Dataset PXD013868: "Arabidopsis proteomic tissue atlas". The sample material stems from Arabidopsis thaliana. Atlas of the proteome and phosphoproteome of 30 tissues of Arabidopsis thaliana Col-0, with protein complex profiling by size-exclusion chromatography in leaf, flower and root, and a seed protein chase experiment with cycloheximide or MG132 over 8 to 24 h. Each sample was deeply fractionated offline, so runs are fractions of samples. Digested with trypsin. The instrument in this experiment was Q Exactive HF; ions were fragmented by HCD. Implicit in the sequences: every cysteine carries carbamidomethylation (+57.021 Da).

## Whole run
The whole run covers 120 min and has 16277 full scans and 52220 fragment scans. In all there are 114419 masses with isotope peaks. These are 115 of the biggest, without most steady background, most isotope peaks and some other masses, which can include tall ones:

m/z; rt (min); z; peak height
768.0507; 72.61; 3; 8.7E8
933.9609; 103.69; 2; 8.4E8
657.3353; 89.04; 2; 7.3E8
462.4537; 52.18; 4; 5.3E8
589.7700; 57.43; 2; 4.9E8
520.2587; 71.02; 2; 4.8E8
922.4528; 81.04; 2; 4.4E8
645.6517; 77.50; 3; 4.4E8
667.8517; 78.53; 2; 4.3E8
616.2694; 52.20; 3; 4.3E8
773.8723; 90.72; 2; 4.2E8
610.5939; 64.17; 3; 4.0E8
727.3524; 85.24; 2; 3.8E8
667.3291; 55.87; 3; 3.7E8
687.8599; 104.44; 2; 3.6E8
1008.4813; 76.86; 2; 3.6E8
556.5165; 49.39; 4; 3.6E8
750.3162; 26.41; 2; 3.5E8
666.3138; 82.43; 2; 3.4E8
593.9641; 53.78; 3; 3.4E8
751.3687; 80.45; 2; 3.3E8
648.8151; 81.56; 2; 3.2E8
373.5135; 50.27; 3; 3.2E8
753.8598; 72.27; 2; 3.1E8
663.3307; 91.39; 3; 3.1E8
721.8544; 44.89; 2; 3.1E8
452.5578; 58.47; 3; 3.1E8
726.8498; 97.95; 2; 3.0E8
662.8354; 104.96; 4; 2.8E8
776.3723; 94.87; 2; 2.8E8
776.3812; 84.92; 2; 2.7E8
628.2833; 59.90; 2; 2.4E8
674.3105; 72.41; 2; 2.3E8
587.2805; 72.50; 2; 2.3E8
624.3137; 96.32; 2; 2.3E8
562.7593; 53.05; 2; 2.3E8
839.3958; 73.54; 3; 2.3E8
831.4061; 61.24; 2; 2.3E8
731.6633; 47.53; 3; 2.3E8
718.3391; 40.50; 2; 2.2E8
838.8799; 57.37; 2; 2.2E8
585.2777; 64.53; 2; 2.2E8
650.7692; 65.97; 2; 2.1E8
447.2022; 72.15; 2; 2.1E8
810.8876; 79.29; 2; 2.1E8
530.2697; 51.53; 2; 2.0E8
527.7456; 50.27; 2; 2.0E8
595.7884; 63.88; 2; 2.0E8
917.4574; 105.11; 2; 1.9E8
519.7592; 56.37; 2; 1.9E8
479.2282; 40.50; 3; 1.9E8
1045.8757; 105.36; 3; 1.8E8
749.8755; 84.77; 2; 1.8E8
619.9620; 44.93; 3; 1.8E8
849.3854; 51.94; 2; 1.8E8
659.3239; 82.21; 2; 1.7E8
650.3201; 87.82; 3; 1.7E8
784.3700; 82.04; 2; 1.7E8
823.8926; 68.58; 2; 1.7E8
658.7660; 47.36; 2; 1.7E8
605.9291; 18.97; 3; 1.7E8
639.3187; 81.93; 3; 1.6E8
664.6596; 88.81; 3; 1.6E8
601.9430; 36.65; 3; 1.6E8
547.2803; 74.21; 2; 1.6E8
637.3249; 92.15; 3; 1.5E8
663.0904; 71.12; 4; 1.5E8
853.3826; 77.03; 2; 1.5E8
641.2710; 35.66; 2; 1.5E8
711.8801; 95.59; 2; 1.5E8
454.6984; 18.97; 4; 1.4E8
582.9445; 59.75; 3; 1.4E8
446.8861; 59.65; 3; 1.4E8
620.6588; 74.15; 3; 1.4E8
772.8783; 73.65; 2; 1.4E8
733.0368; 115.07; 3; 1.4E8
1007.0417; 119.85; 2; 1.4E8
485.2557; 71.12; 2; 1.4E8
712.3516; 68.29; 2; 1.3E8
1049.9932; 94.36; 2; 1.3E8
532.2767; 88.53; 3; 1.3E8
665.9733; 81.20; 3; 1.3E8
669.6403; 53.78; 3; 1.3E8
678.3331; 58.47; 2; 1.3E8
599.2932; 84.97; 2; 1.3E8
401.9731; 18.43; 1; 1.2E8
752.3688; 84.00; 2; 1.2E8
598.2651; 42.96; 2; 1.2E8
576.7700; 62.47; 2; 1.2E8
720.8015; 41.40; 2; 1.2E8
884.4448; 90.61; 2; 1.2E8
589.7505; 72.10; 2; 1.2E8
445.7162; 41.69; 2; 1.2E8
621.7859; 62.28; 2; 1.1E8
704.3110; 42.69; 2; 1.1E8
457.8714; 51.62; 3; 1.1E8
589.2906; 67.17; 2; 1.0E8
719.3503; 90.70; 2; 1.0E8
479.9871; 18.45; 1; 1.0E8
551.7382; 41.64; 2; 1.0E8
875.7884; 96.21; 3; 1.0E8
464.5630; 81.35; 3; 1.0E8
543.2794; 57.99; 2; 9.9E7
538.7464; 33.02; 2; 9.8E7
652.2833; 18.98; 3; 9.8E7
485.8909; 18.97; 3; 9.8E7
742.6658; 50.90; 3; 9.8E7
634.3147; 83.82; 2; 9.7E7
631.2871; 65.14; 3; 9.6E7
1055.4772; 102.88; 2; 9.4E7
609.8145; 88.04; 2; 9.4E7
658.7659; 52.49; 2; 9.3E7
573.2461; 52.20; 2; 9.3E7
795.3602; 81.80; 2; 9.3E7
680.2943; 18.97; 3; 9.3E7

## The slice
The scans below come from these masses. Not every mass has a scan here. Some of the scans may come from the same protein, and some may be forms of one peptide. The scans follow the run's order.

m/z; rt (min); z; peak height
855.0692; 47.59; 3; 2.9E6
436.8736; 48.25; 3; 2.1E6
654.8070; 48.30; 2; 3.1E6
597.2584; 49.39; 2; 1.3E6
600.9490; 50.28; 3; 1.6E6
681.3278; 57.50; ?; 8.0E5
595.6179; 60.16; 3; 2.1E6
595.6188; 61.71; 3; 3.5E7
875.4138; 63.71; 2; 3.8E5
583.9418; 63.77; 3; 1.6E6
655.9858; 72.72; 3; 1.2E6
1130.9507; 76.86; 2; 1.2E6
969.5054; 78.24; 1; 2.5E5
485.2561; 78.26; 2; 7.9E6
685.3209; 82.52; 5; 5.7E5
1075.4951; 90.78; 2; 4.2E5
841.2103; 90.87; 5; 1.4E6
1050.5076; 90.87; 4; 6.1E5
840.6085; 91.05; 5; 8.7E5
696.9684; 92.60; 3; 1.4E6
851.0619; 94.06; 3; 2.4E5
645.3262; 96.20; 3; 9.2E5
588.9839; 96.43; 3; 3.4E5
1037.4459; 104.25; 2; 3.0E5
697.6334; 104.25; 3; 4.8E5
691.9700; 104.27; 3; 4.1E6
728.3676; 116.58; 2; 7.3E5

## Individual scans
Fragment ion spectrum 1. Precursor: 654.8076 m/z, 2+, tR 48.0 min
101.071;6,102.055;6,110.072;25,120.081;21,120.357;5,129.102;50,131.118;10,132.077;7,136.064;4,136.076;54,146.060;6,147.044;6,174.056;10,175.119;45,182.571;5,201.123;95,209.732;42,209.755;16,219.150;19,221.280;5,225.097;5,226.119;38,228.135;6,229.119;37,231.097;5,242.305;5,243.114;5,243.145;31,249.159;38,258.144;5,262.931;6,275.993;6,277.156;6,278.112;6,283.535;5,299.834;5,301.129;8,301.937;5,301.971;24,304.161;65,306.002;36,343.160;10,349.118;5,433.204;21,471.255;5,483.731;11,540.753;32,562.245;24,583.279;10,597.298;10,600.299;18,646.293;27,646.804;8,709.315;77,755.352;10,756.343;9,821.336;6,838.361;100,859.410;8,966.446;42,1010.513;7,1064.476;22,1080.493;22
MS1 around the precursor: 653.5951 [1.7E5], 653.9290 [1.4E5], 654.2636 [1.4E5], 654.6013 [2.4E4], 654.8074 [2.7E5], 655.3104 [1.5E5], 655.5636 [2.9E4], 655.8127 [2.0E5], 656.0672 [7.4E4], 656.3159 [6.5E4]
Peptide: DLNKEFEEER
Confidence: almost certain
Protein: Probable myosin-binding protein 4 (MYOB4, F4INW9)
What each peak is:
102.055,imm(E)
120.081,imm(F)
175.119,y_1
201.123,a_2
228.135,internal-LN
229.119,b_2
243.145,internal-NK
258.144,internal-KE
304.161,y_2
343.160,b_3
433.204,y_3
471.255,b_4
483.731,y_7++
540.753,y_8++
562.245,y_4
583.279,b_5-NH3
597.298,y_9++
600.299,b_5
646.293,precursor-NH3++
709.315,y_5
821.336,y_6-NH3
838.361,y_6
966.446,y_7
1080.493,y_8

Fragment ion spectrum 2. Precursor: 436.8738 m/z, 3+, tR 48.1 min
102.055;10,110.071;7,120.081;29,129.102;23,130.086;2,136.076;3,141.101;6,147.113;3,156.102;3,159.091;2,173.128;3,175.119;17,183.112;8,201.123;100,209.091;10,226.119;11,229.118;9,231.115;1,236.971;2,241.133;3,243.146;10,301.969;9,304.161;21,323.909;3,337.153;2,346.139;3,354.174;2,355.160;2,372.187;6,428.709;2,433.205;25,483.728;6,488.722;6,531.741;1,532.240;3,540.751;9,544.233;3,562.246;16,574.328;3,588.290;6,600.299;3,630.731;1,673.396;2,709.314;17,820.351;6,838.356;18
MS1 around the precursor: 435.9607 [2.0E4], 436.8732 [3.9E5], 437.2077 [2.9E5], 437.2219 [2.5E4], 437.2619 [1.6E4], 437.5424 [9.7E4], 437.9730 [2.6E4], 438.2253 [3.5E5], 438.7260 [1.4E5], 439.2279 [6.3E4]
Same neutral mass as scan 1, in a different charge state and at about the same time. The peaks in common include scan 1's y_1, y_2, y_3, y_4, y_5, y_6, y_7++ and y_8++.
Peptide: DLNKEFEEER
Confidence: almost certain
Protein: Probable myosin-binding protein 4 (MYOB4, F4INW9)
What each peak is:
102.055,imm(E)
120.081,imm(F)
175.119,y_1
201.123,a_2
229.118,b_2
243.146,internal-NK
304.161,y_2
354.174,internal-NKE-H2O
355.160,y_5++
372.187,internal-NKE
433.205,y_3
483.728,y_7++
531.741,y_8-H2O++
532.240,y_8-NH3++
540.751,y_8++
544.233,y_4-H2O
562.246,y_4
588.290,y_9-H2O++
600.299,b_5
709.314,y_5
820.351,y_6-H2O
838.356,y_6

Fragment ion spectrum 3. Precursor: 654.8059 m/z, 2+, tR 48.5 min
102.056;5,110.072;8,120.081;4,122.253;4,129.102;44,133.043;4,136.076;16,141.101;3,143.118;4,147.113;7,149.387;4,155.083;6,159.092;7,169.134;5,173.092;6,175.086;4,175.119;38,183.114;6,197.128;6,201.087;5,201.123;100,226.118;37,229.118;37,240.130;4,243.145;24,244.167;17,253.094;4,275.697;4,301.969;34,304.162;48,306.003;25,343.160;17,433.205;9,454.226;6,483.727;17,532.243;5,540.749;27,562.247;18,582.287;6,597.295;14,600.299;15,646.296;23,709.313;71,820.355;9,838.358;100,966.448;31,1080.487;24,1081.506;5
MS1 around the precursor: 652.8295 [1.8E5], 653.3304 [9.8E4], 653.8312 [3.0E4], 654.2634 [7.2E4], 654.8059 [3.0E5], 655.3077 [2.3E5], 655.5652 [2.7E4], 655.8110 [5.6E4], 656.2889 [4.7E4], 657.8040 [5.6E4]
The same neutral mass as scan 2, at another charge and at about the same time. Recurring here: that scan's y_1, y_2, y_3, y_4, y_5, y_6, y_7++ and y_8++.
Peptide: DLNKEFEEER
Confidence: almost certain
Protein: Probable myosin-binding protein 4 (MYOB4, F4INW9)
What each peak is:
102.056,imm(E)
120.081,imm(F)
175.119,y_1
201.123,a_2
229.118,b_2
243.145,internal-NK
304.162,y_2
343.160,b_3
433.205,y_3
454.226,b_4-NH3
483.727,y_7++
532.243,y_8-NH3++
540.749,y_8++
562.247,y_4
582.287,b_5-H2O
597.295,y_9++
600.299,b_5
646.296,precursor-NH3++
709.313,y_5
820.355,y_6-H2O
838.358,y_6
966.448,y_7
1080.487,y_8

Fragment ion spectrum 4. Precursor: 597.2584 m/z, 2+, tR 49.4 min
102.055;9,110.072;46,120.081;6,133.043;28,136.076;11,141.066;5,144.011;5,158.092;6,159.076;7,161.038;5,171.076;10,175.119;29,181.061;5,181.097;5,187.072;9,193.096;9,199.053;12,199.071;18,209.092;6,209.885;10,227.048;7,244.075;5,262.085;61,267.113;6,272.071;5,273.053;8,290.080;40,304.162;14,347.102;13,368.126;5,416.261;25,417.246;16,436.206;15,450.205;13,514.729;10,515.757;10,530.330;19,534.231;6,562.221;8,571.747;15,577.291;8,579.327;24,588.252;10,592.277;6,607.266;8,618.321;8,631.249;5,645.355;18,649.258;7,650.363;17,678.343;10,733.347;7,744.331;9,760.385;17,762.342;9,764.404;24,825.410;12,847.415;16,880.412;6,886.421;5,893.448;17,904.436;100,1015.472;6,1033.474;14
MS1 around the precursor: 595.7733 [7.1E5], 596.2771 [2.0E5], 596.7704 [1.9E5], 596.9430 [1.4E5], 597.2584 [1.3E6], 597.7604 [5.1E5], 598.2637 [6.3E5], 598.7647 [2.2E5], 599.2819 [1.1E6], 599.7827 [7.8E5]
Peptide: CEGSDDLLER
Confidence: almost certain
Protein: Aldehyde oxidase 4 (AAO4, Q7G191)
What each peak is:
102.055,imm(E)
133.043,a_1
158.092,y_1-NH3
159.076,internal-EG-CO
175.119,y_1
187.072,internal-EG
262.085,a_2
272.071,b_2-H2O
290.080,b_2
304.162,y_2
347.102,b_3
417.246,y_3
530.330,y_4
588.252,precursor-H2O++
645.355,y_5
760.385,y_6
847.415,y_7
886.421,y_8-H2O
904.436,y_8
1015.472,y_9-H2O
1033.474,y_9

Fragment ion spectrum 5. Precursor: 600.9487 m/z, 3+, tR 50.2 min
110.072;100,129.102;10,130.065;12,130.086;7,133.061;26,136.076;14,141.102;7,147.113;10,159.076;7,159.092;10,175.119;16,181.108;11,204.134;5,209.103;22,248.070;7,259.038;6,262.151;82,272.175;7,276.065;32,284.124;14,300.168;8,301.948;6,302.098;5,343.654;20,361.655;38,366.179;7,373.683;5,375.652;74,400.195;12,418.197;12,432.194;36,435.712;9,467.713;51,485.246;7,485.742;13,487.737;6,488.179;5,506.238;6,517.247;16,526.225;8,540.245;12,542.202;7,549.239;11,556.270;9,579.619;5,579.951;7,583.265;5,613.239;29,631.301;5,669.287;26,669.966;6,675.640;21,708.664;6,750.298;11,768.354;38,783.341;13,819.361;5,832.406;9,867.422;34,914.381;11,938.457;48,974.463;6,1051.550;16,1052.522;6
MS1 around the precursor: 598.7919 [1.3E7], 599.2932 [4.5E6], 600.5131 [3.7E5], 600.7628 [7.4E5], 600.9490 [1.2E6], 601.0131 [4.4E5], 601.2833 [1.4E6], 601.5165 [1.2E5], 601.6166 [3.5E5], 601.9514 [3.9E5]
Peptide: HADM[+15.9949]AAHLAVVEYDSR
Confidence: almost certain
Protein: Aldehyde oxidase 4 (AAO4, Q7G191)
What each peak is:
110.072,imm(H)
136.076,imm(Y)
175.119,y_1
181.108,a_2
209.103,b_2
262.151,y_2
375.652,b_7++
432.194,b_8++
467.713,b_9++
517.247,b_10++
540.245,y_4
542.202,b_5
549.239,b_6-CH4SO
579.619,precursor-CH4SO+++
579.951,precursor-CH4SO+++ iso1
613.239,b_6
631.301,b_12++
669.287,y_5
750.298,b_7
768.354,y_6
867.422,y_7
938.457,y_8
1051.550,y_9

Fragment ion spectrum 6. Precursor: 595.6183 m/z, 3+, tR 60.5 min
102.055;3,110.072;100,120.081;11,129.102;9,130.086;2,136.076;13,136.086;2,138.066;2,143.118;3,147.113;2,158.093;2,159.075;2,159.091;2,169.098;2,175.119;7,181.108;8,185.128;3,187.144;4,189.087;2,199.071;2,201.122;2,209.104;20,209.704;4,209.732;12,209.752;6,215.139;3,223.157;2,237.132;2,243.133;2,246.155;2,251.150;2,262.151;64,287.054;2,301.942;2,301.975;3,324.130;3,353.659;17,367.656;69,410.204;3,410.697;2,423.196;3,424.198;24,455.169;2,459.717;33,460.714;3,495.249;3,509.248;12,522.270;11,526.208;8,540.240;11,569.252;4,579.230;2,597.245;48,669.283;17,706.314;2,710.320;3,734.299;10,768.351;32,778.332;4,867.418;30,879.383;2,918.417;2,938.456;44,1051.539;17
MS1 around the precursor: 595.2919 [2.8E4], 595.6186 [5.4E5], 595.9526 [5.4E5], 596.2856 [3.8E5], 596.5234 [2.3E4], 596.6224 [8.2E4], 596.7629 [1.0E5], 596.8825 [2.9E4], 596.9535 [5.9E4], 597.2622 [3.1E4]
Relative to scan 5, this peptide measures about 15.99 Da lighter. The peaks in common include that scan's y_1, y_2, y_4, y_5, y_6, y_7, y_8 and y_9. Moved by the same mass, divided by the ion's charge: scan 5's b_5 to 526.208, b_6 to 597.245, b_7 to 734.299, b_7++ to 367.656, b_8++ to 424.198.
Peptide: HADMAAHLAVVEYDSR
Confidence: almost certain
Protein: Aldehyde oxidase 4 (AAO4, Q7G191)
What each peak is:
102.055,imm(E)
110.072,imm(H)
136.076,imm(Y)
158.093,y_1-NH3
175.119,y_1
181.108,a_2
185.128,internal-LA
209.104,b_2
223.157,internal-HL-CO
251.150,internal-HL
262.151,y_2
324.130,b_3
367.656,b_7++
424.198,b_8++
455.169,b_4
459.717,b_9++
509.248,b_10++
526.208,b_5
540.240,y_4
569.252,a_6
579.230,b_6-H2O
597.245,b_6
669.283,y_5
734.299,b_7
768.351,y_6
867.418,y_7
918.417,b_9
938.456,y_8
1051.539,y_9

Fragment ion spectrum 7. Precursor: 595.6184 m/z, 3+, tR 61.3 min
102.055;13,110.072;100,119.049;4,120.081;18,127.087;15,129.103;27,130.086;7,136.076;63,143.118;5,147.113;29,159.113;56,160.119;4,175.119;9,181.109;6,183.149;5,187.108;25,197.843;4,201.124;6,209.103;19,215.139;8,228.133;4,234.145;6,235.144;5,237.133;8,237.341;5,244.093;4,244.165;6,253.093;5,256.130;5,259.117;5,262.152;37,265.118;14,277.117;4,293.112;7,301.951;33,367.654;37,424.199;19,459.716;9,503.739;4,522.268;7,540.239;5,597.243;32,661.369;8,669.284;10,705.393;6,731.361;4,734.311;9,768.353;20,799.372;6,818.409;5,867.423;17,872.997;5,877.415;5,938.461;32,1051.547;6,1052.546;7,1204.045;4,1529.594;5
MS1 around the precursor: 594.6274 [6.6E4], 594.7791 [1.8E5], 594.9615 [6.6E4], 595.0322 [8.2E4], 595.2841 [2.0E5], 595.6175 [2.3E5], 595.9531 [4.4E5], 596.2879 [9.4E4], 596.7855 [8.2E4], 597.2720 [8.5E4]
The same precursor as scan 6. Shared peaks include that scan's y_1, y_2, y_4, y_5, y_6, y_7, y_8 and y_9.
Peptide: HADMAAHLAVVEYDSR
Confidence: almost certain
Protein: Aldehyde oxidase 4 (AAO4, Q7G191)
What each peak is:
102.055,imm(E)
110.072,imm(H)
136.076,imm(Y)
175.119,y_1
181.109,a_2
209.103,b_2
262.152,y_2
265.118,internal-EY-CO
293.112,internal-EY
367.654,b_7++
424.199,b_8++
459.716,b_9++
540.239,y_4
597.243,b_6
669.284,y_5
731.361,y_13++
734.311,b_7
768.353,y_6
867.423,y_7
938.461,y_8
1051.547,y_9
1052.546,y_9 iso1

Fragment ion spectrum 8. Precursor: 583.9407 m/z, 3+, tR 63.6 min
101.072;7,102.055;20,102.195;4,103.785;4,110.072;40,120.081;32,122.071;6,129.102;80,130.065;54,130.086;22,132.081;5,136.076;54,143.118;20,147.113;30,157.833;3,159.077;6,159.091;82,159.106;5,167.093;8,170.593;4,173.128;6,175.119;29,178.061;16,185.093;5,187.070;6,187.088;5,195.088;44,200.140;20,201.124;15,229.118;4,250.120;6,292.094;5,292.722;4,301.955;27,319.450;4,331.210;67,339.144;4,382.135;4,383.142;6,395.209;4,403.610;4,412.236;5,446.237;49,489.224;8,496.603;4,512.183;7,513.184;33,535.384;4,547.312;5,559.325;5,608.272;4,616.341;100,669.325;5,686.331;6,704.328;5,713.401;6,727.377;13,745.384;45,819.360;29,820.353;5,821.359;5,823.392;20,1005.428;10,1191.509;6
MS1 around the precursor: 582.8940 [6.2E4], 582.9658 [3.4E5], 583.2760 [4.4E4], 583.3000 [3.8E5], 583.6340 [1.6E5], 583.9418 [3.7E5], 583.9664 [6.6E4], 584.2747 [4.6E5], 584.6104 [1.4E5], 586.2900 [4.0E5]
Peptide: AKVEEM[+15.9949]DWEGIDGVR
Confidence: almost certain
Protein: Protein transport protein SEC23 F (SEC23F, Q8VXX0)
What each peak is:
102.055,imm(E)
159.077,internal-EG-CO
159.091,imm(W)
175.119,y_1
187.070,internal-EG
200.140,b_2
201.124,internal-VE-CO
229.118,internal-VE
331.210,y_3
446.237,y_4
559.325,y_5
616.341,y_6
704.328,b_6
727.377,y_7-H2O
745.384,y_7
819.360,b_7
1005.428,b_8
1191.509,b_10

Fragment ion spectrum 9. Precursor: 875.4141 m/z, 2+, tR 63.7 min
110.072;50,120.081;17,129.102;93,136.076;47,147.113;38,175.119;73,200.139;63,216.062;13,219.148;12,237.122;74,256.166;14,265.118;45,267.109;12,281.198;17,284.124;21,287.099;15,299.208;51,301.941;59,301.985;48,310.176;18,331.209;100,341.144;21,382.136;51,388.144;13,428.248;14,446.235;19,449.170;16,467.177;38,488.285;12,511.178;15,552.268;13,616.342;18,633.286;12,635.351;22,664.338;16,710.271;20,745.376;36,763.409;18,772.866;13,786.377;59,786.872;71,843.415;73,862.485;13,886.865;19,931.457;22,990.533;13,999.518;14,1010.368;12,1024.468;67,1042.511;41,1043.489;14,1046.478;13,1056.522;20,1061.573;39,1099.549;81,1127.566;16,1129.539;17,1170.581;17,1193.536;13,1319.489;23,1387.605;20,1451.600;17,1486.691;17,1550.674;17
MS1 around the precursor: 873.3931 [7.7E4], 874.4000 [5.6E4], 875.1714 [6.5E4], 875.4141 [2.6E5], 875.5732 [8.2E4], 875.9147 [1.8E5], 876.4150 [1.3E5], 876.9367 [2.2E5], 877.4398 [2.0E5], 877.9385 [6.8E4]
Same neutral mass as scan 8, in a different charge state and at about the same time. The peaks in common include that scan's b_2, y_1, y_3, y_4, y_6 and y_7.
Peptide: AKVEEM[+15.9949]DWEGIDGVR
Confidence: almost certain
Protein: Protein transport protein SEC23 F (SEC23F, Q8VXX0)
What each peak is:
175.119,y_1
200.139,b_2
281.198,b_3-H2O
299.208,b_3
331.209,y_3
428.248,b_4
446.235,y_4
616.342,y_6
745.376,y_7
931.457,y_8
1046.478,y_9
1193.536,y_10
1387.605,y_12-CH4SO
1451.600,y_12
1550.674,y_13

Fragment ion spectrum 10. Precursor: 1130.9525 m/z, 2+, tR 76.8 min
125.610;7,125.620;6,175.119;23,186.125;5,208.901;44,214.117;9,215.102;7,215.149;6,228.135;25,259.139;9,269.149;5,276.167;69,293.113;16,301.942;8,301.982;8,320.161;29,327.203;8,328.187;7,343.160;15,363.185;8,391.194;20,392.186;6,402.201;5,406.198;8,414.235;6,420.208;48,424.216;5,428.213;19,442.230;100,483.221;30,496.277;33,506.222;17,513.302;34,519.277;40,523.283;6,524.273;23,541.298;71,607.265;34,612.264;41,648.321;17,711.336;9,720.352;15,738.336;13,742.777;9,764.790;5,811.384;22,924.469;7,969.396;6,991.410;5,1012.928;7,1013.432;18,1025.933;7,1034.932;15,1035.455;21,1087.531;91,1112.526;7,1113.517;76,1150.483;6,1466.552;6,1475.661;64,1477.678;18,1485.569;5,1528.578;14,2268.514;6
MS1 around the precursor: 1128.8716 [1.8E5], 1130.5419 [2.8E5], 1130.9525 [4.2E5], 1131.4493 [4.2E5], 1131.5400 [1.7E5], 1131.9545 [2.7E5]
Peptide: none found

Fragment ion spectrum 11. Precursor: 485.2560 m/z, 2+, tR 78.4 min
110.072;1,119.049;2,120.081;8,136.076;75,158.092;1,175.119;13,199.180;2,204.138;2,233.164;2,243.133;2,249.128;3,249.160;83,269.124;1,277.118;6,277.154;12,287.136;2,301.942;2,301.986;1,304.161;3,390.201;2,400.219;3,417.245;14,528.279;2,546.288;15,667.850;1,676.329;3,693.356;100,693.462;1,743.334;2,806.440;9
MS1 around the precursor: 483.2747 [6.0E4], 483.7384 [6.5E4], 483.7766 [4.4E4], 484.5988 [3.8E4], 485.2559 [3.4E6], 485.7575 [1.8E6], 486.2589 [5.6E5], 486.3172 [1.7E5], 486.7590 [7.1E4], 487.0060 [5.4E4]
Peptide: YIFELER
Confidence: almost certain
Protein: Probable transcription factor PosF21 (POSF21, Q04088)
What each peak is:
120.081,imm(F)
136.076,imm(Y)
158.092,y_1-NH3
175.119,y_1
243.133,internal-EL
249.160,a_2
277.118,internal-FE
277.154,b_2
287.136,y_2-NH3
304.161,y_2
390.201,internal-IFE
400.219,y_3-NH3
417.245,y_3
528.279,y_4-H2O
546.288,y_4
676.329,y_5-NH3
693.356,y_5
806.440,y_6

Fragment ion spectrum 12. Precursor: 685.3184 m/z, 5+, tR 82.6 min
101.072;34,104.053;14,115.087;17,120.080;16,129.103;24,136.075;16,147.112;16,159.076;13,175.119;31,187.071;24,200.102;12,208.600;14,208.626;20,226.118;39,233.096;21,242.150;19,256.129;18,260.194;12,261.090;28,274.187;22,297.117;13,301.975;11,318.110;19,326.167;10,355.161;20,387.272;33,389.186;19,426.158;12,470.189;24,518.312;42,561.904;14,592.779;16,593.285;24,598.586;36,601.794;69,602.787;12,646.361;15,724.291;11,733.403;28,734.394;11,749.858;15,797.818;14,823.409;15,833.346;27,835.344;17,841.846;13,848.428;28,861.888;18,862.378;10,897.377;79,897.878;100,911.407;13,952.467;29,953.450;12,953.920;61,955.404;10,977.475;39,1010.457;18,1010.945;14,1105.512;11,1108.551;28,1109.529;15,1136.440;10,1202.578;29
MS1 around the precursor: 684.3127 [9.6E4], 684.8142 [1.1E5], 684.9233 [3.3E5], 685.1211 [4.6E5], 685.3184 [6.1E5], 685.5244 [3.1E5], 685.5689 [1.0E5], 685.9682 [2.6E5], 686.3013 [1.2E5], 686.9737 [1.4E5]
Peptide: NM[+15.9949]GYHHQPEHEAFAQLLQ[+0.9840]APQEDSQMLVR with an M+1 precursor
Confidence: about even
Competing matches: NM[+15.9949]GYHHQPEHEAFAQLLQAPQEDSQMLVR with an M+2 precursor (about even)
The extra dalton could be deamidation or an isotope peak.
Protein: Protein transport protein SEC23 F (SEC23F, Q8VXX0)
What each peak is (first sequence):
101.072,imm(Q)
104.053,imm(M)
120.080,imm(F)
136.075,imm(Y)
175.119,y_1
200.102,internal-AQ
226.118,internal-QP
242.150,internal-QL
274.187,y_2
355.161,internal-QPE
387.272,y_3
470.189,internal-PQED
518.312,y_4
593.285,y_10-NH3++
598.586,b_15+++
601.794,y_10++
646.361,y_5
724.291,b_12++
733.403,y_6
749.858,y_13-NH3++
797.818,b_13++
833.346,b_14++
848.428,y_7
897.377,b_15++
897.878,b_15++ iso1
953.920,b_16++
977.475,y_8
1010.457,b_17++
1202.578,y_10

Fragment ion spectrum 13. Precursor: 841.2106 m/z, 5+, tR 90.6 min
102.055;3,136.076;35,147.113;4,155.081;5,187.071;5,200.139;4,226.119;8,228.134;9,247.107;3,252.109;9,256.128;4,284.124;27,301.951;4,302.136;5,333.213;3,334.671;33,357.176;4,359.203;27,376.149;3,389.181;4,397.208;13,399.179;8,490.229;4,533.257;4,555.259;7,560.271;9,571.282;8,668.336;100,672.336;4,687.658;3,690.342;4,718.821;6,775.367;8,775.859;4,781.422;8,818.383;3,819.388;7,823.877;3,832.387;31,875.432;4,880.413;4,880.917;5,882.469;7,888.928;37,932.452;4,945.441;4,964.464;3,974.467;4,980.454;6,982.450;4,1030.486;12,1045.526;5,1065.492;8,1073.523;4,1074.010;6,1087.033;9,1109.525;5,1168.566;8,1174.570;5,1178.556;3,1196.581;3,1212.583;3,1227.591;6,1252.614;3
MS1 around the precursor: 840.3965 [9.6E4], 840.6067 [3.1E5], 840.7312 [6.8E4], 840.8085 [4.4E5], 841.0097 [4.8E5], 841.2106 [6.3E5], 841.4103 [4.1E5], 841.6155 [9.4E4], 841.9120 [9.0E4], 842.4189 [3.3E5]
Peptide: NHFPSHYHSISEINLPGELYPQYTTVEYTLPPDPSR with an M+3 precursor
Confidence: highly likely
Protein: Protein transport protein SEC23 F (SEC23F, Q8VXX0)
What each peak is:
102.055,imm(E)
136.076,imm(Y)
155.081,internal-PG
187.071,internal-GE
200.139,internal-IN-CO
226.119,internal-PQ
228.134,internal-IN
252.109,b_2
284.124,internal-PGE
334.671,y_6++
357.176,internal-EIN
359.203,y_3
389.181,internal-YPQ
397.208,internal-LPGE
399.179,b_3
490.229,internal-PQYT
555.259,b_14+++
560.271,internal-PGELY
571.282,y_5
668.336,y_6
690.342,internal-PQYTTV
718.821,b_12++
775.367,b_13++
781.422,y_7
823.877,b_14-NH3++
832.387,b_14++
875.432,y_15-NH3++
880.413,b_15-NH3++
880.917,b_15-NH3++ iso1
882.469,y_8
888.928,b_15++
932.452,y_16++
1030.486,b_18++
1045.526,y_9
1087.033,b_19++
1168.566,b_20++
1174.570,y_10

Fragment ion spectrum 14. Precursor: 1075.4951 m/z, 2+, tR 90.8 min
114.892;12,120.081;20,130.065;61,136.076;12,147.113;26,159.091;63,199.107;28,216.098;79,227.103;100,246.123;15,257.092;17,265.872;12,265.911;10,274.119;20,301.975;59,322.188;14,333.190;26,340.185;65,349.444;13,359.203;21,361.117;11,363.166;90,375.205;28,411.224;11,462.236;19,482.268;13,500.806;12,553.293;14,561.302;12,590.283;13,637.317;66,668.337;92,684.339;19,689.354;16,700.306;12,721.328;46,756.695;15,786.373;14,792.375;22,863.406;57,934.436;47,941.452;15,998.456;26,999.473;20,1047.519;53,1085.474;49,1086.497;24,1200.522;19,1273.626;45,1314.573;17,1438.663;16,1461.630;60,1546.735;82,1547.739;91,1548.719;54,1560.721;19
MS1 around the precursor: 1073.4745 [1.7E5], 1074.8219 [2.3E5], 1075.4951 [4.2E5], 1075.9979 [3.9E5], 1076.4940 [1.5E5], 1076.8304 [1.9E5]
Peptide: SQFVQVFNN[+0.9840]SPDETAYFR
Confidence: almost certain
Protein: Protein transport protein SEC23 F (SEC23F, Q8VXX0) (or a close relative)
What each peak is:
120.081,imm(F)
136.076,imm(Y)
216.098,b_2
322.188,y_2
363.166,b_3
375.205,internal-QFV
462.236,b_4
590.283,b_5
689.354,b_6
786.373,y_6
998.456,y_8
1085.474,y_9
1200.522,y_10
1314.573,y_11
1461.630,y_12
1560.721,y_13

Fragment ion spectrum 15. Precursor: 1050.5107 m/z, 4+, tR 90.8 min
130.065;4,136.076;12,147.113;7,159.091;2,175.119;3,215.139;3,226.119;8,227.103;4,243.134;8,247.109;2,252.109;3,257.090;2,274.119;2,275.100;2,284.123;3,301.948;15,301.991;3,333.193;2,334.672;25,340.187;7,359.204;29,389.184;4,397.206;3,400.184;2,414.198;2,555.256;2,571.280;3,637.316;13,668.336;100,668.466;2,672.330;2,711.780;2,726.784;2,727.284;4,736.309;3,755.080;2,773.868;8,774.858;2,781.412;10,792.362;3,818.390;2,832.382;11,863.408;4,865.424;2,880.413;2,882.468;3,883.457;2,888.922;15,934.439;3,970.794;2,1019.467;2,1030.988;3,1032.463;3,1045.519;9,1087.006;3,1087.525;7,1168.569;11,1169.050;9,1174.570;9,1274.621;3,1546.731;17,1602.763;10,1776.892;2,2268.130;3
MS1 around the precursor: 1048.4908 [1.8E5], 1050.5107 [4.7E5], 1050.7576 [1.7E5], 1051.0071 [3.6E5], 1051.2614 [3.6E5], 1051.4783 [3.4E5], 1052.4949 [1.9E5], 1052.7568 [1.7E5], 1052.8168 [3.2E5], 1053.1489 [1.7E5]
Peptide: NHFPSHYHSISEINLPGELYPQYTTVEYTLPPDPSR
Confidence: highly likely
Protein: Protein transport protein SEC23 F (SEC23F, Q8VXX0)
What each peak is:
136.076,imm(Y)
175.119,y_1
215.139,internal-TL
226.119,internal-PQ
243.134,internal-EI
252.109,b_2
284.123,internal-PGE
334.672,y_6++
359.204,y_3
389.184,internal-YPQ
397.206,internal-LPGE
555.256,b_14+++
571.280,y_5
637.316,y_11++
668.336,y_6
781.412,y_7
832.382,b_14++
865.424,y_8-NH3
880.413,b_15-NH3++
882.468,y_8
888.922,b_15++
1045.519,y_9
1087.006,b_19++
1168.569,b_20++
1174.570,y_10

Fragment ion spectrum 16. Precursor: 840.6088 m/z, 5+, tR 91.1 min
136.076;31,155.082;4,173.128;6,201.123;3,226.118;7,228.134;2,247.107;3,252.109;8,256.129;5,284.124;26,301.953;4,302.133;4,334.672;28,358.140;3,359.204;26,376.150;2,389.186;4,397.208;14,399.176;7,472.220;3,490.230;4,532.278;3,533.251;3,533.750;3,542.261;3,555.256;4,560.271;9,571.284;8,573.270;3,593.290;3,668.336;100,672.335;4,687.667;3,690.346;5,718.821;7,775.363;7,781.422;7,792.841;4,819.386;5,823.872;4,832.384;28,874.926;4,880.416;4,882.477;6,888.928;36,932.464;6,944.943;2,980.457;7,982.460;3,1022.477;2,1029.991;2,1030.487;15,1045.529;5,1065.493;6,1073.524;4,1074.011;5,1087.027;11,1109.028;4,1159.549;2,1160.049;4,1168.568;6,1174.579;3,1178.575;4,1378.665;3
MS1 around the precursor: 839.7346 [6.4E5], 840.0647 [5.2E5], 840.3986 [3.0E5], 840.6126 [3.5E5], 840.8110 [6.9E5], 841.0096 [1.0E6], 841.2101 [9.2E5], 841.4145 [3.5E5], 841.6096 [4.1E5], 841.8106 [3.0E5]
Same neutral mass as scan 15, in a different charge state and at about the same time. The peaks in common include scan 15's y_3, y_5, y_6, y_6++, y_7, y_8, y_9 and y_10.
Peptide: NHFPSHYHSISEINLPGELYPQYTTVEYTLPPDPSR
Confidence: highly likely
Protein: Protein transport protein SEC23 F (SEC23F, Q8VXX0)
What each peak is:
136.076,imm(Y)
155.082,internal-PG
173.128,internal-SI-CO
201.123,internal-SI
226.118,internal-PQ
228.134,internal-IN
252.109,b_2
284.124,internal-PGE
334.672,y_6++
359.204,y_3
397.208,internal-LPGE
399.176,b_3
490.230,internal-PQYT
555.256,b_14+++
560.271,internal-PGELY
571.284,y_5
668.336,y_6
690.346,internal-PQYTTV
718.821,b_12++
775.363,b_13++
781.422,y_7
823.872,b_14-NH3++
832.384,b_14++
874.926,y_15-H2O++
880.416,b_15-NH3++
882.477,y_8
888.928,b_15++
932.464,y_16++
1030.487,b_18++
1045.529,y_9
1087.027,b_19++
1159.549,b_20-H2O++
1160.049,b_20-NH3++
1168.568,b_20++
1174.579,y_10

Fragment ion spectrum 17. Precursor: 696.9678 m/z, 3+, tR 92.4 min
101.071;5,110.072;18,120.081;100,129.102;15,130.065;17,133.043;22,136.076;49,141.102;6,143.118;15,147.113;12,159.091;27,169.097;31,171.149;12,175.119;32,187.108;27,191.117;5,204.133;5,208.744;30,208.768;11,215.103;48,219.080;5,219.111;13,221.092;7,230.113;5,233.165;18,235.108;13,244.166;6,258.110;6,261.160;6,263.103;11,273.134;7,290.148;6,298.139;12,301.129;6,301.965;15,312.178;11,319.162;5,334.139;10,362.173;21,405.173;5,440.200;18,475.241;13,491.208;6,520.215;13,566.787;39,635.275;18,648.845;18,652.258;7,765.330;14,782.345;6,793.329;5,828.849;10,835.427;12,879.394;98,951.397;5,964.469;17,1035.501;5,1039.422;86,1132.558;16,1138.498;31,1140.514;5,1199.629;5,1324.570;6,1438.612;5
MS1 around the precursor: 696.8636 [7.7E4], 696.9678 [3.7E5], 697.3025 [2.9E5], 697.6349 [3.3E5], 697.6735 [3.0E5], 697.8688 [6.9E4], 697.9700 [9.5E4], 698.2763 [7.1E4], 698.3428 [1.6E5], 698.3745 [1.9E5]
Peptide: VDFAAM[+15.9949]NWVCPFCYHR
Confidence: almost certain
Protein: Protein transport protein SEC23 F (SEC23F, Q8VXX0)
What each peak is:
110.072,imm(H)
120.081,imm(F)
133.043,imm(C(cam))
136.076,imm(Y)
159.091,imm(W)
175.119,y_1
187.108,a_2
191.117,internal-FA-CO
215.103,b_2
219.080,internal-AM[+15.9949]
219.111,internal-FA
235.108,internal-DF-CO
263.103,internal-DF
273.134,internal-NW-CO
290.148,internal-FAA
301.129,internal-NW
312.178,y_2
334.139,internal-DFA
362.173,b_3
440.200,y_6++
475.241,y_3
520.215,y_7++
635.275,y_4
765.330,b_7
782.345,y_5
793.329,y_11++
828.849,y_12++
879.394,y_6
951.397,b_8
1039.422,y_7
1138.498,y_8
1324.570,y_9
1438.612,y_10

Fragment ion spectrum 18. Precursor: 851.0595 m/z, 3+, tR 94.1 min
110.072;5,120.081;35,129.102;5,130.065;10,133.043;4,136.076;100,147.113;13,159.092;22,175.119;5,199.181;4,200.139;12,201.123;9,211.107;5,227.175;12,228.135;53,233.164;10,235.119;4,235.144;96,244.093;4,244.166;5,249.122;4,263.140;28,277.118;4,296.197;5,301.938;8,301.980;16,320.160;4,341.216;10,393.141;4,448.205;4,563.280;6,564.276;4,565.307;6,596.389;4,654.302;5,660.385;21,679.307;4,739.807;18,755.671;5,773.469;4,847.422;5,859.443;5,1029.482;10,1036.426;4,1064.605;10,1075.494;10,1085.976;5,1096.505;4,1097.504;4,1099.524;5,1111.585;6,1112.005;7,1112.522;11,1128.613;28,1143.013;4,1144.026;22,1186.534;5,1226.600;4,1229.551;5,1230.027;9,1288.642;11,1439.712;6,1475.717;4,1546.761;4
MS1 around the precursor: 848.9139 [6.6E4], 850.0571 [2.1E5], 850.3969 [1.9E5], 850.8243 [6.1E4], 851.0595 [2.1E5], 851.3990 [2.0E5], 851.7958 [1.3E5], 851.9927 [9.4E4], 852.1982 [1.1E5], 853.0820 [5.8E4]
Peptide: no reliable match

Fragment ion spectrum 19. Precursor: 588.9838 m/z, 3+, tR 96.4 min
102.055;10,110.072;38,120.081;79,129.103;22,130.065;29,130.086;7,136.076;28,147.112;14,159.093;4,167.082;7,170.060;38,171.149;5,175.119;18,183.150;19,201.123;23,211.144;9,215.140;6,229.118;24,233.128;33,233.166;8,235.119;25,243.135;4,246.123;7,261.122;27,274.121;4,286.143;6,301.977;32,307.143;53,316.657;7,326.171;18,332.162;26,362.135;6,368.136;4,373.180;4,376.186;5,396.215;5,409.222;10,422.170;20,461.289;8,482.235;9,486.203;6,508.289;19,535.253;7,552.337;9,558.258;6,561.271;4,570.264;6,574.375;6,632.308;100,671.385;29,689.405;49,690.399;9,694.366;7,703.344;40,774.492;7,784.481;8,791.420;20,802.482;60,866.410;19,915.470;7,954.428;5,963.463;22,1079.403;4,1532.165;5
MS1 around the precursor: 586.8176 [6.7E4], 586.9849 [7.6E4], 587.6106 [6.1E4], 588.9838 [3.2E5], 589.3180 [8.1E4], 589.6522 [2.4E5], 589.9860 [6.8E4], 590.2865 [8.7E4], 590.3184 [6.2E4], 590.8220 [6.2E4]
Peptide: HPLILDLPYAPLDCK
Confidence: almost certain
Protein: Protein transport protein SEC23 F (SEC23F, Q8VXX0)
What each peak is:
110.072,imm(H)
129.103,y_1-H2O
130.086,y_1-NH3
136.076,imm(Y)
147.112,y_1
183.150,internal-PL-CO
201.123,internal-LD-CO
211.144,internal-PL
229.118,internal-LD
233.128,internal-PY-CO
235.119,b_2
261.122,internal-PY
307.143,y_2
316.657,y_5++
326.171,internal-DLP
332.162,internal-PYA
422.170,y_3
461.289,b_4
482.235,y_8++
486.203,internal-PLDC
535.253,y_4
552.337,internal-PLILD
574.375,b_5
632.308,y_5
671.385,b_6-H2O
689.405,b_6
703.344,y_6
774.492,a_7
784.481,b_7-H2O
802.482,b_7
866.410,y_7
963.463,y_8

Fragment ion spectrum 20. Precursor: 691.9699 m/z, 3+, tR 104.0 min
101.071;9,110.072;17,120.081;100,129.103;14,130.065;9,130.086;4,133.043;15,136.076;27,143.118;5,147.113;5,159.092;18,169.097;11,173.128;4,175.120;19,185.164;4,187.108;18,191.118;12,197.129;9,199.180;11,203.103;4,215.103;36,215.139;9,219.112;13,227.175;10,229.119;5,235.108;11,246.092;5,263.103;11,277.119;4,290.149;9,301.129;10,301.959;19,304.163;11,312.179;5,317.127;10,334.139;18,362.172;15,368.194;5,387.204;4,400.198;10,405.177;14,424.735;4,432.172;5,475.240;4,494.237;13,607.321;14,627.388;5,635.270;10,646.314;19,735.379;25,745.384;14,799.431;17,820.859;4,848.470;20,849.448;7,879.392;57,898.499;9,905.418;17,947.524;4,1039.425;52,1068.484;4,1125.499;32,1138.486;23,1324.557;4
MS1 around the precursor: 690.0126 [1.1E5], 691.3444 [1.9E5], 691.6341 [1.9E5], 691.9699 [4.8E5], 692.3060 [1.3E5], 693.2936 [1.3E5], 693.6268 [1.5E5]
Peptide: VDFAAMNWVCPFCYHR with an M+1 precursor
Confidence: almost certain
Protein: Protein transport protein SEC23 F (SEC23F, Q8VXX0)
What each peak is:
110.072,imm(H)
120.081,imm(F)
133.043,imm(C(cam))
136.076,imm(Y)
159.092,imm(W)
175.120,y_1
187.108,a_2
191.118,internal-FA-CO
215.103,b_2
219.112,internal-FA
235.108,internal-DF-CO
246.092,internal-MN
263.103,internal-DF
290.149,internal-FAA
301.129,internal-NW
312.179,y_2
317.127,internal-AMN
334.139,internal-DFA
362.172,b_3
400.198,internal-NWV
405.177,internal-DFAA
432.172,internal-MNW
475.240,y_3
635.270,y_4
820.859,y_12++
879.392,y_6
1039.425,y_7
1138.486,y_8
1324.557,y_9

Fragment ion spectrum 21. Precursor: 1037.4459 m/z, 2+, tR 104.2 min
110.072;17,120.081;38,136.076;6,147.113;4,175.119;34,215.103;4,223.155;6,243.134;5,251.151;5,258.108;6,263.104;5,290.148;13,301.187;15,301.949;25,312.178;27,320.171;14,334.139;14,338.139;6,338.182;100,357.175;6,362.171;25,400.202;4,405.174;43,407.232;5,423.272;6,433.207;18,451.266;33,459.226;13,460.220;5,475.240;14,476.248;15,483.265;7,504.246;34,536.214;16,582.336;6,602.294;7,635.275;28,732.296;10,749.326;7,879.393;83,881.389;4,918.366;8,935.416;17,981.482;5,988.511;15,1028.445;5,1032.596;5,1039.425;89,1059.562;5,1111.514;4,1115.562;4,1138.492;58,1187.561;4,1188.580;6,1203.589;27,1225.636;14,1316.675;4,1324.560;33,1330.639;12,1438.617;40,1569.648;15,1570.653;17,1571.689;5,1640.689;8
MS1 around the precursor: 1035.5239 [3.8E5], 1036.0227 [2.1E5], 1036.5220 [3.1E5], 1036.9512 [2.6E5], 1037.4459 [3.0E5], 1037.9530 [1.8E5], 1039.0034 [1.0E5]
Peptide: VDFAAMNWVCPFCYHR with an M+1 precursor
Confidence: almost certain
Protein: Protein transport protein SEC23 F (SEC23F, Q8VXX0)
What each peak is:
110.072,imm(H)
120.081,imm(F)
136.076,imm(Y)
175.119,y_1
215.103,b_2
263.104,internal-DF
290.148,internal-FAA
312.178,y_2
334.139,internal-DFA
362.171,b_3
405.174,internal-DFAA
433.207,b_4
475.240,y_3
476.248,a_5
504.246,b_5
732.296,b_7-NH3
749.326,b_7
879.393,y_6
935.416,b_8
1028.445,precursor-NH3++
1039.425,y_7
1138.492,y_8
1324.560,y_9
1438.617,b_12
1569.648,y_11
1570.653,y_11 iso1
1640.689,y_12

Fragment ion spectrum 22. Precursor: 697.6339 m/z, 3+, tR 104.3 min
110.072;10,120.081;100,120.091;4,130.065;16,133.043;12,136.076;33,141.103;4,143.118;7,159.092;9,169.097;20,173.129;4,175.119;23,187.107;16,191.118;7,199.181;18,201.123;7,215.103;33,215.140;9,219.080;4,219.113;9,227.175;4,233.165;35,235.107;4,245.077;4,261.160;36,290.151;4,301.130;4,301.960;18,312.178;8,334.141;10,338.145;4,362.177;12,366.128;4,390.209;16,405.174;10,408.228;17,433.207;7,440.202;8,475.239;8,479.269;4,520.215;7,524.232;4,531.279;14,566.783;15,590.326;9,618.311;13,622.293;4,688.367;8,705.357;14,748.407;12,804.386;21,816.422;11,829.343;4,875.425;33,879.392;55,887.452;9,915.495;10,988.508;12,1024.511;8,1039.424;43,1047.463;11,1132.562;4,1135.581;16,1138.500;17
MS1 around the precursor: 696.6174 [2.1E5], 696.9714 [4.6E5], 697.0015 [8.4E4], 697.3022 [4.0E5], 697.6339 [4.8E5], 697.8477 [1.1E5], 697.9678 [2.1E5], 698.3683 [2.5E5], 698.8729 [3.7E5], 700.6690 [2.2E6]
Peptide: VDFAAM[+15.9949]N[+0.9840]WVCPFCYHR with an M+1 precursor
Confidence: more likely than not
Competing matches: VDFAAM[+15.9949]NWVCPFCYHR with an M+2 precursor (less likely)
The extra dalton could be deamidation or an isotope peak.
Protein: Protein transport protein SEC23 F (SEC23F, Q8VXX0)
What each peak is (first sequence):
110.072,imm(H)
120.081,imm(F)
133.043,imm(C(cam))
136.076,imm(Y)
159.092,imm(W)
175.119,y_1
187.107,a_2
191.118,internal-FA-CO
215.103,b_2
219.080,internal-AM[+15.9949]
219.113,internal-FA
290.151,internal-FAA
301.130,internal-YH
312.178,y_2
334.141,internal-DFA
362.177,b_3
405.174,internal-DFAA
433.207,b_4
440.202,y_6++
475.239,y_3
520.215,y_7++
829.343,y_12++
879.392,y_6
1039.424,y_7
1138.500,y_8

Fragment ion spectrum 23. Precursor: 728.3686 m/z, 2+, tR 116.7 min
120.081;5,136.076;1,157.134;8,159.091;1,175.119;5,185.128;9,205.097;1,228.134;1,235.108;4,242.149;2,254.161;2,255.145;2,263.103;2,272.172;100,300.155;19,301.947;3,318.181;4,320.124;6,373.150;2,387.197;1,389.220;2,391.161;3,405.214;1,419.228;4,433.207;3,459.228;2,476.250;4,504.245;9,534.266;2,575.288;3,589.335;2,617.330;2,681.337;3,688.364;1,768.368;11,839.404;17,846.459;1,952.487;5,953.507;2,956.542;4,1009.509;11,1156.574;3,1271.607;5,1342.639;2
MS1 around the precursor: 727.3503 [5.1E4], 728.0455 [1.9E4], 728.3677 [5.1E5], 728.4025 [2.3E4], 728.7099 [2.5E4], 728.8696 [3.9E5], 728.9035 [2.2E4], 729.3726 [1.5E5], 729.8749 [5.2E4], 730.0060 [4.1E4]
Peptide: IADFGLASFFDPR
Confidence: almost certain
Protein: hypothetical protein (AXX17_At1g47360, A0A384L6A6)
What each peak is:
120.081,imm(F)
157.134,a_2
175.119,y_1
185.128,b_2
205.097,internal-FG
235.108,internal-SF
242.149,internal-GLA
254.161,y_2-H2O
255.145,y_2-NH3
263.103,internal-DF
272.172,y_2
300.155,b_3
318.181,internal-FGL
320.124,internal-DFG
387.197,y_3
389.220,internal-FGLA
391.161,internal-ADFG
419.228,internal-LASF
433.207,internal-DFGL
476.250,a_5
504.245,b_5
534.266,y_4
589.335,a_6
617.330,b_6
681.337,y_5
688.364,b_7
768.368,y_6
839.404,y_7
952.487,y_8
1009.509,y_9
1156.574,y_10
1271.607,y_11
1342.639,y_12

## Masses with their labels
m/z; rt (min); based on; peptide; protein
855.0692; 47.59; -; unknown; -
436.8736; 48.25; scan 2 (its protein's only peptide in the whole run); DLNKEFEEER; MYOB4 (rests on one peptide)
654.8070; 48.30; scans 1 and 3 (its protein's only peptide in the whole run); DLNKEFEEER; MYOB4 (rests on one peptide)
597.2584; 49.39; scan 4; CEGSDDLLER; AAO4
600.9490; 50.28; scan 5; HADM[+15.9949]AAHLAVVEYDSR; AAO4
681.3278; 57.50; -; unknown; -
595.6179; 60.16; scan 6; HADMAAHLAVVEYDSR; AAO4
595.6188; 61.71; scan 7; HADMAAHLAVVEYDSR; AAO4
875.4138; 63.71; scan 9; AKVEEM[+15.9949]DWEGIDGVR; SEC23F
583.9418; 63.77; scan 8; AKVEEM[+15.9949]DWEGIDGVR; SEC23F
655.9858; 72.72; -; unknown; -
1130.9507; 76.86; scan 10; unknown; -
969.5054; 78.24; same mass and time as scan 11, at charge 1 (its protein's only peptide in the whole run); YIFELER; POSF21 (rests on one peptide)
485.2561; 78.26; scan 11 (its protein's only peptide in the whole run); YIFELER; POSF21 (rests on one peptide)
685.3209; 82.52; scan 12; NM[+15.9949]GYHHQPEHEAFAQLLQ[+0.9840]APQEDSQMLVR with an M+1 precursor (uncertain); SEC23F
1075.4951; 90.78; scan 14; SQFVQVFNN[+0.9840]SPDETAYFR; SEC23F (or a close relative)
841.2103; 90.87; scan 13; NHFPSHYHSISEINLPGELYPQYTTVEYTLPPDPSR with an M+3 precursor; SEC23F
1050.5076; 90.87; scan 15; NHFPSHYHSISEINLPGELYPQYTTVEYTLPPDPSR; SEC23F
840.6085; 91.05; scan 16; NHFPSHYHSISEINLPGELYPQYTTVEYTLPPDPSR; SEC23F
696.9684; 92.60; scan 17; VDFAAM[+15.9949]NWVCPFCYHR; SEC23F
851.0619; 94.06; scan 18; unknown; -
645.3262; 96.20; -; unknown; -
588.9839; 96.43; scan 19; HPLILDLPYAPLDCK; SEC23F
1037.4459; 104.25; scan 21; VDFAAMNWVCPFCYHR with an M+1 precursor; SEC23F
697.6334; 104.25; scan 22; VDFAAM[+15.9949]N[+0.9840]WVCPFCYHR with an M+1 precursor (uncertain); SEC23F
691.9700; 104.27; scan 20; VDFAAMNWVCPFCYHR with an M+1 precursor; SEC23F
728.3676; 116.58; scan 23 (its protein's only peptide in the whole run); IADFGLASFFDPR; hypothetical protein (A0A384L6A6) (rests on one peptide)

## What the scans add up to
- Scans 4, 5, 6 and 7: 2 peptides of Aldehyde oxidase 4 (AAO4, Q7G191). These scans cover residues 675-690 and 1061-1070 of its 1337 residues.
- Scans 8, 9, 12, 13, 14, 15, 16, 17, 19, 20, 21 and 22: 6 peptides of Protein transport protein SEC23 F (SEC23F, Q8VXX0). These scans cover residues 8-22, 52-66, 78-129, 597-614 and 679-707 of its 772 residues. 1 of the peptides could also come from a close relative.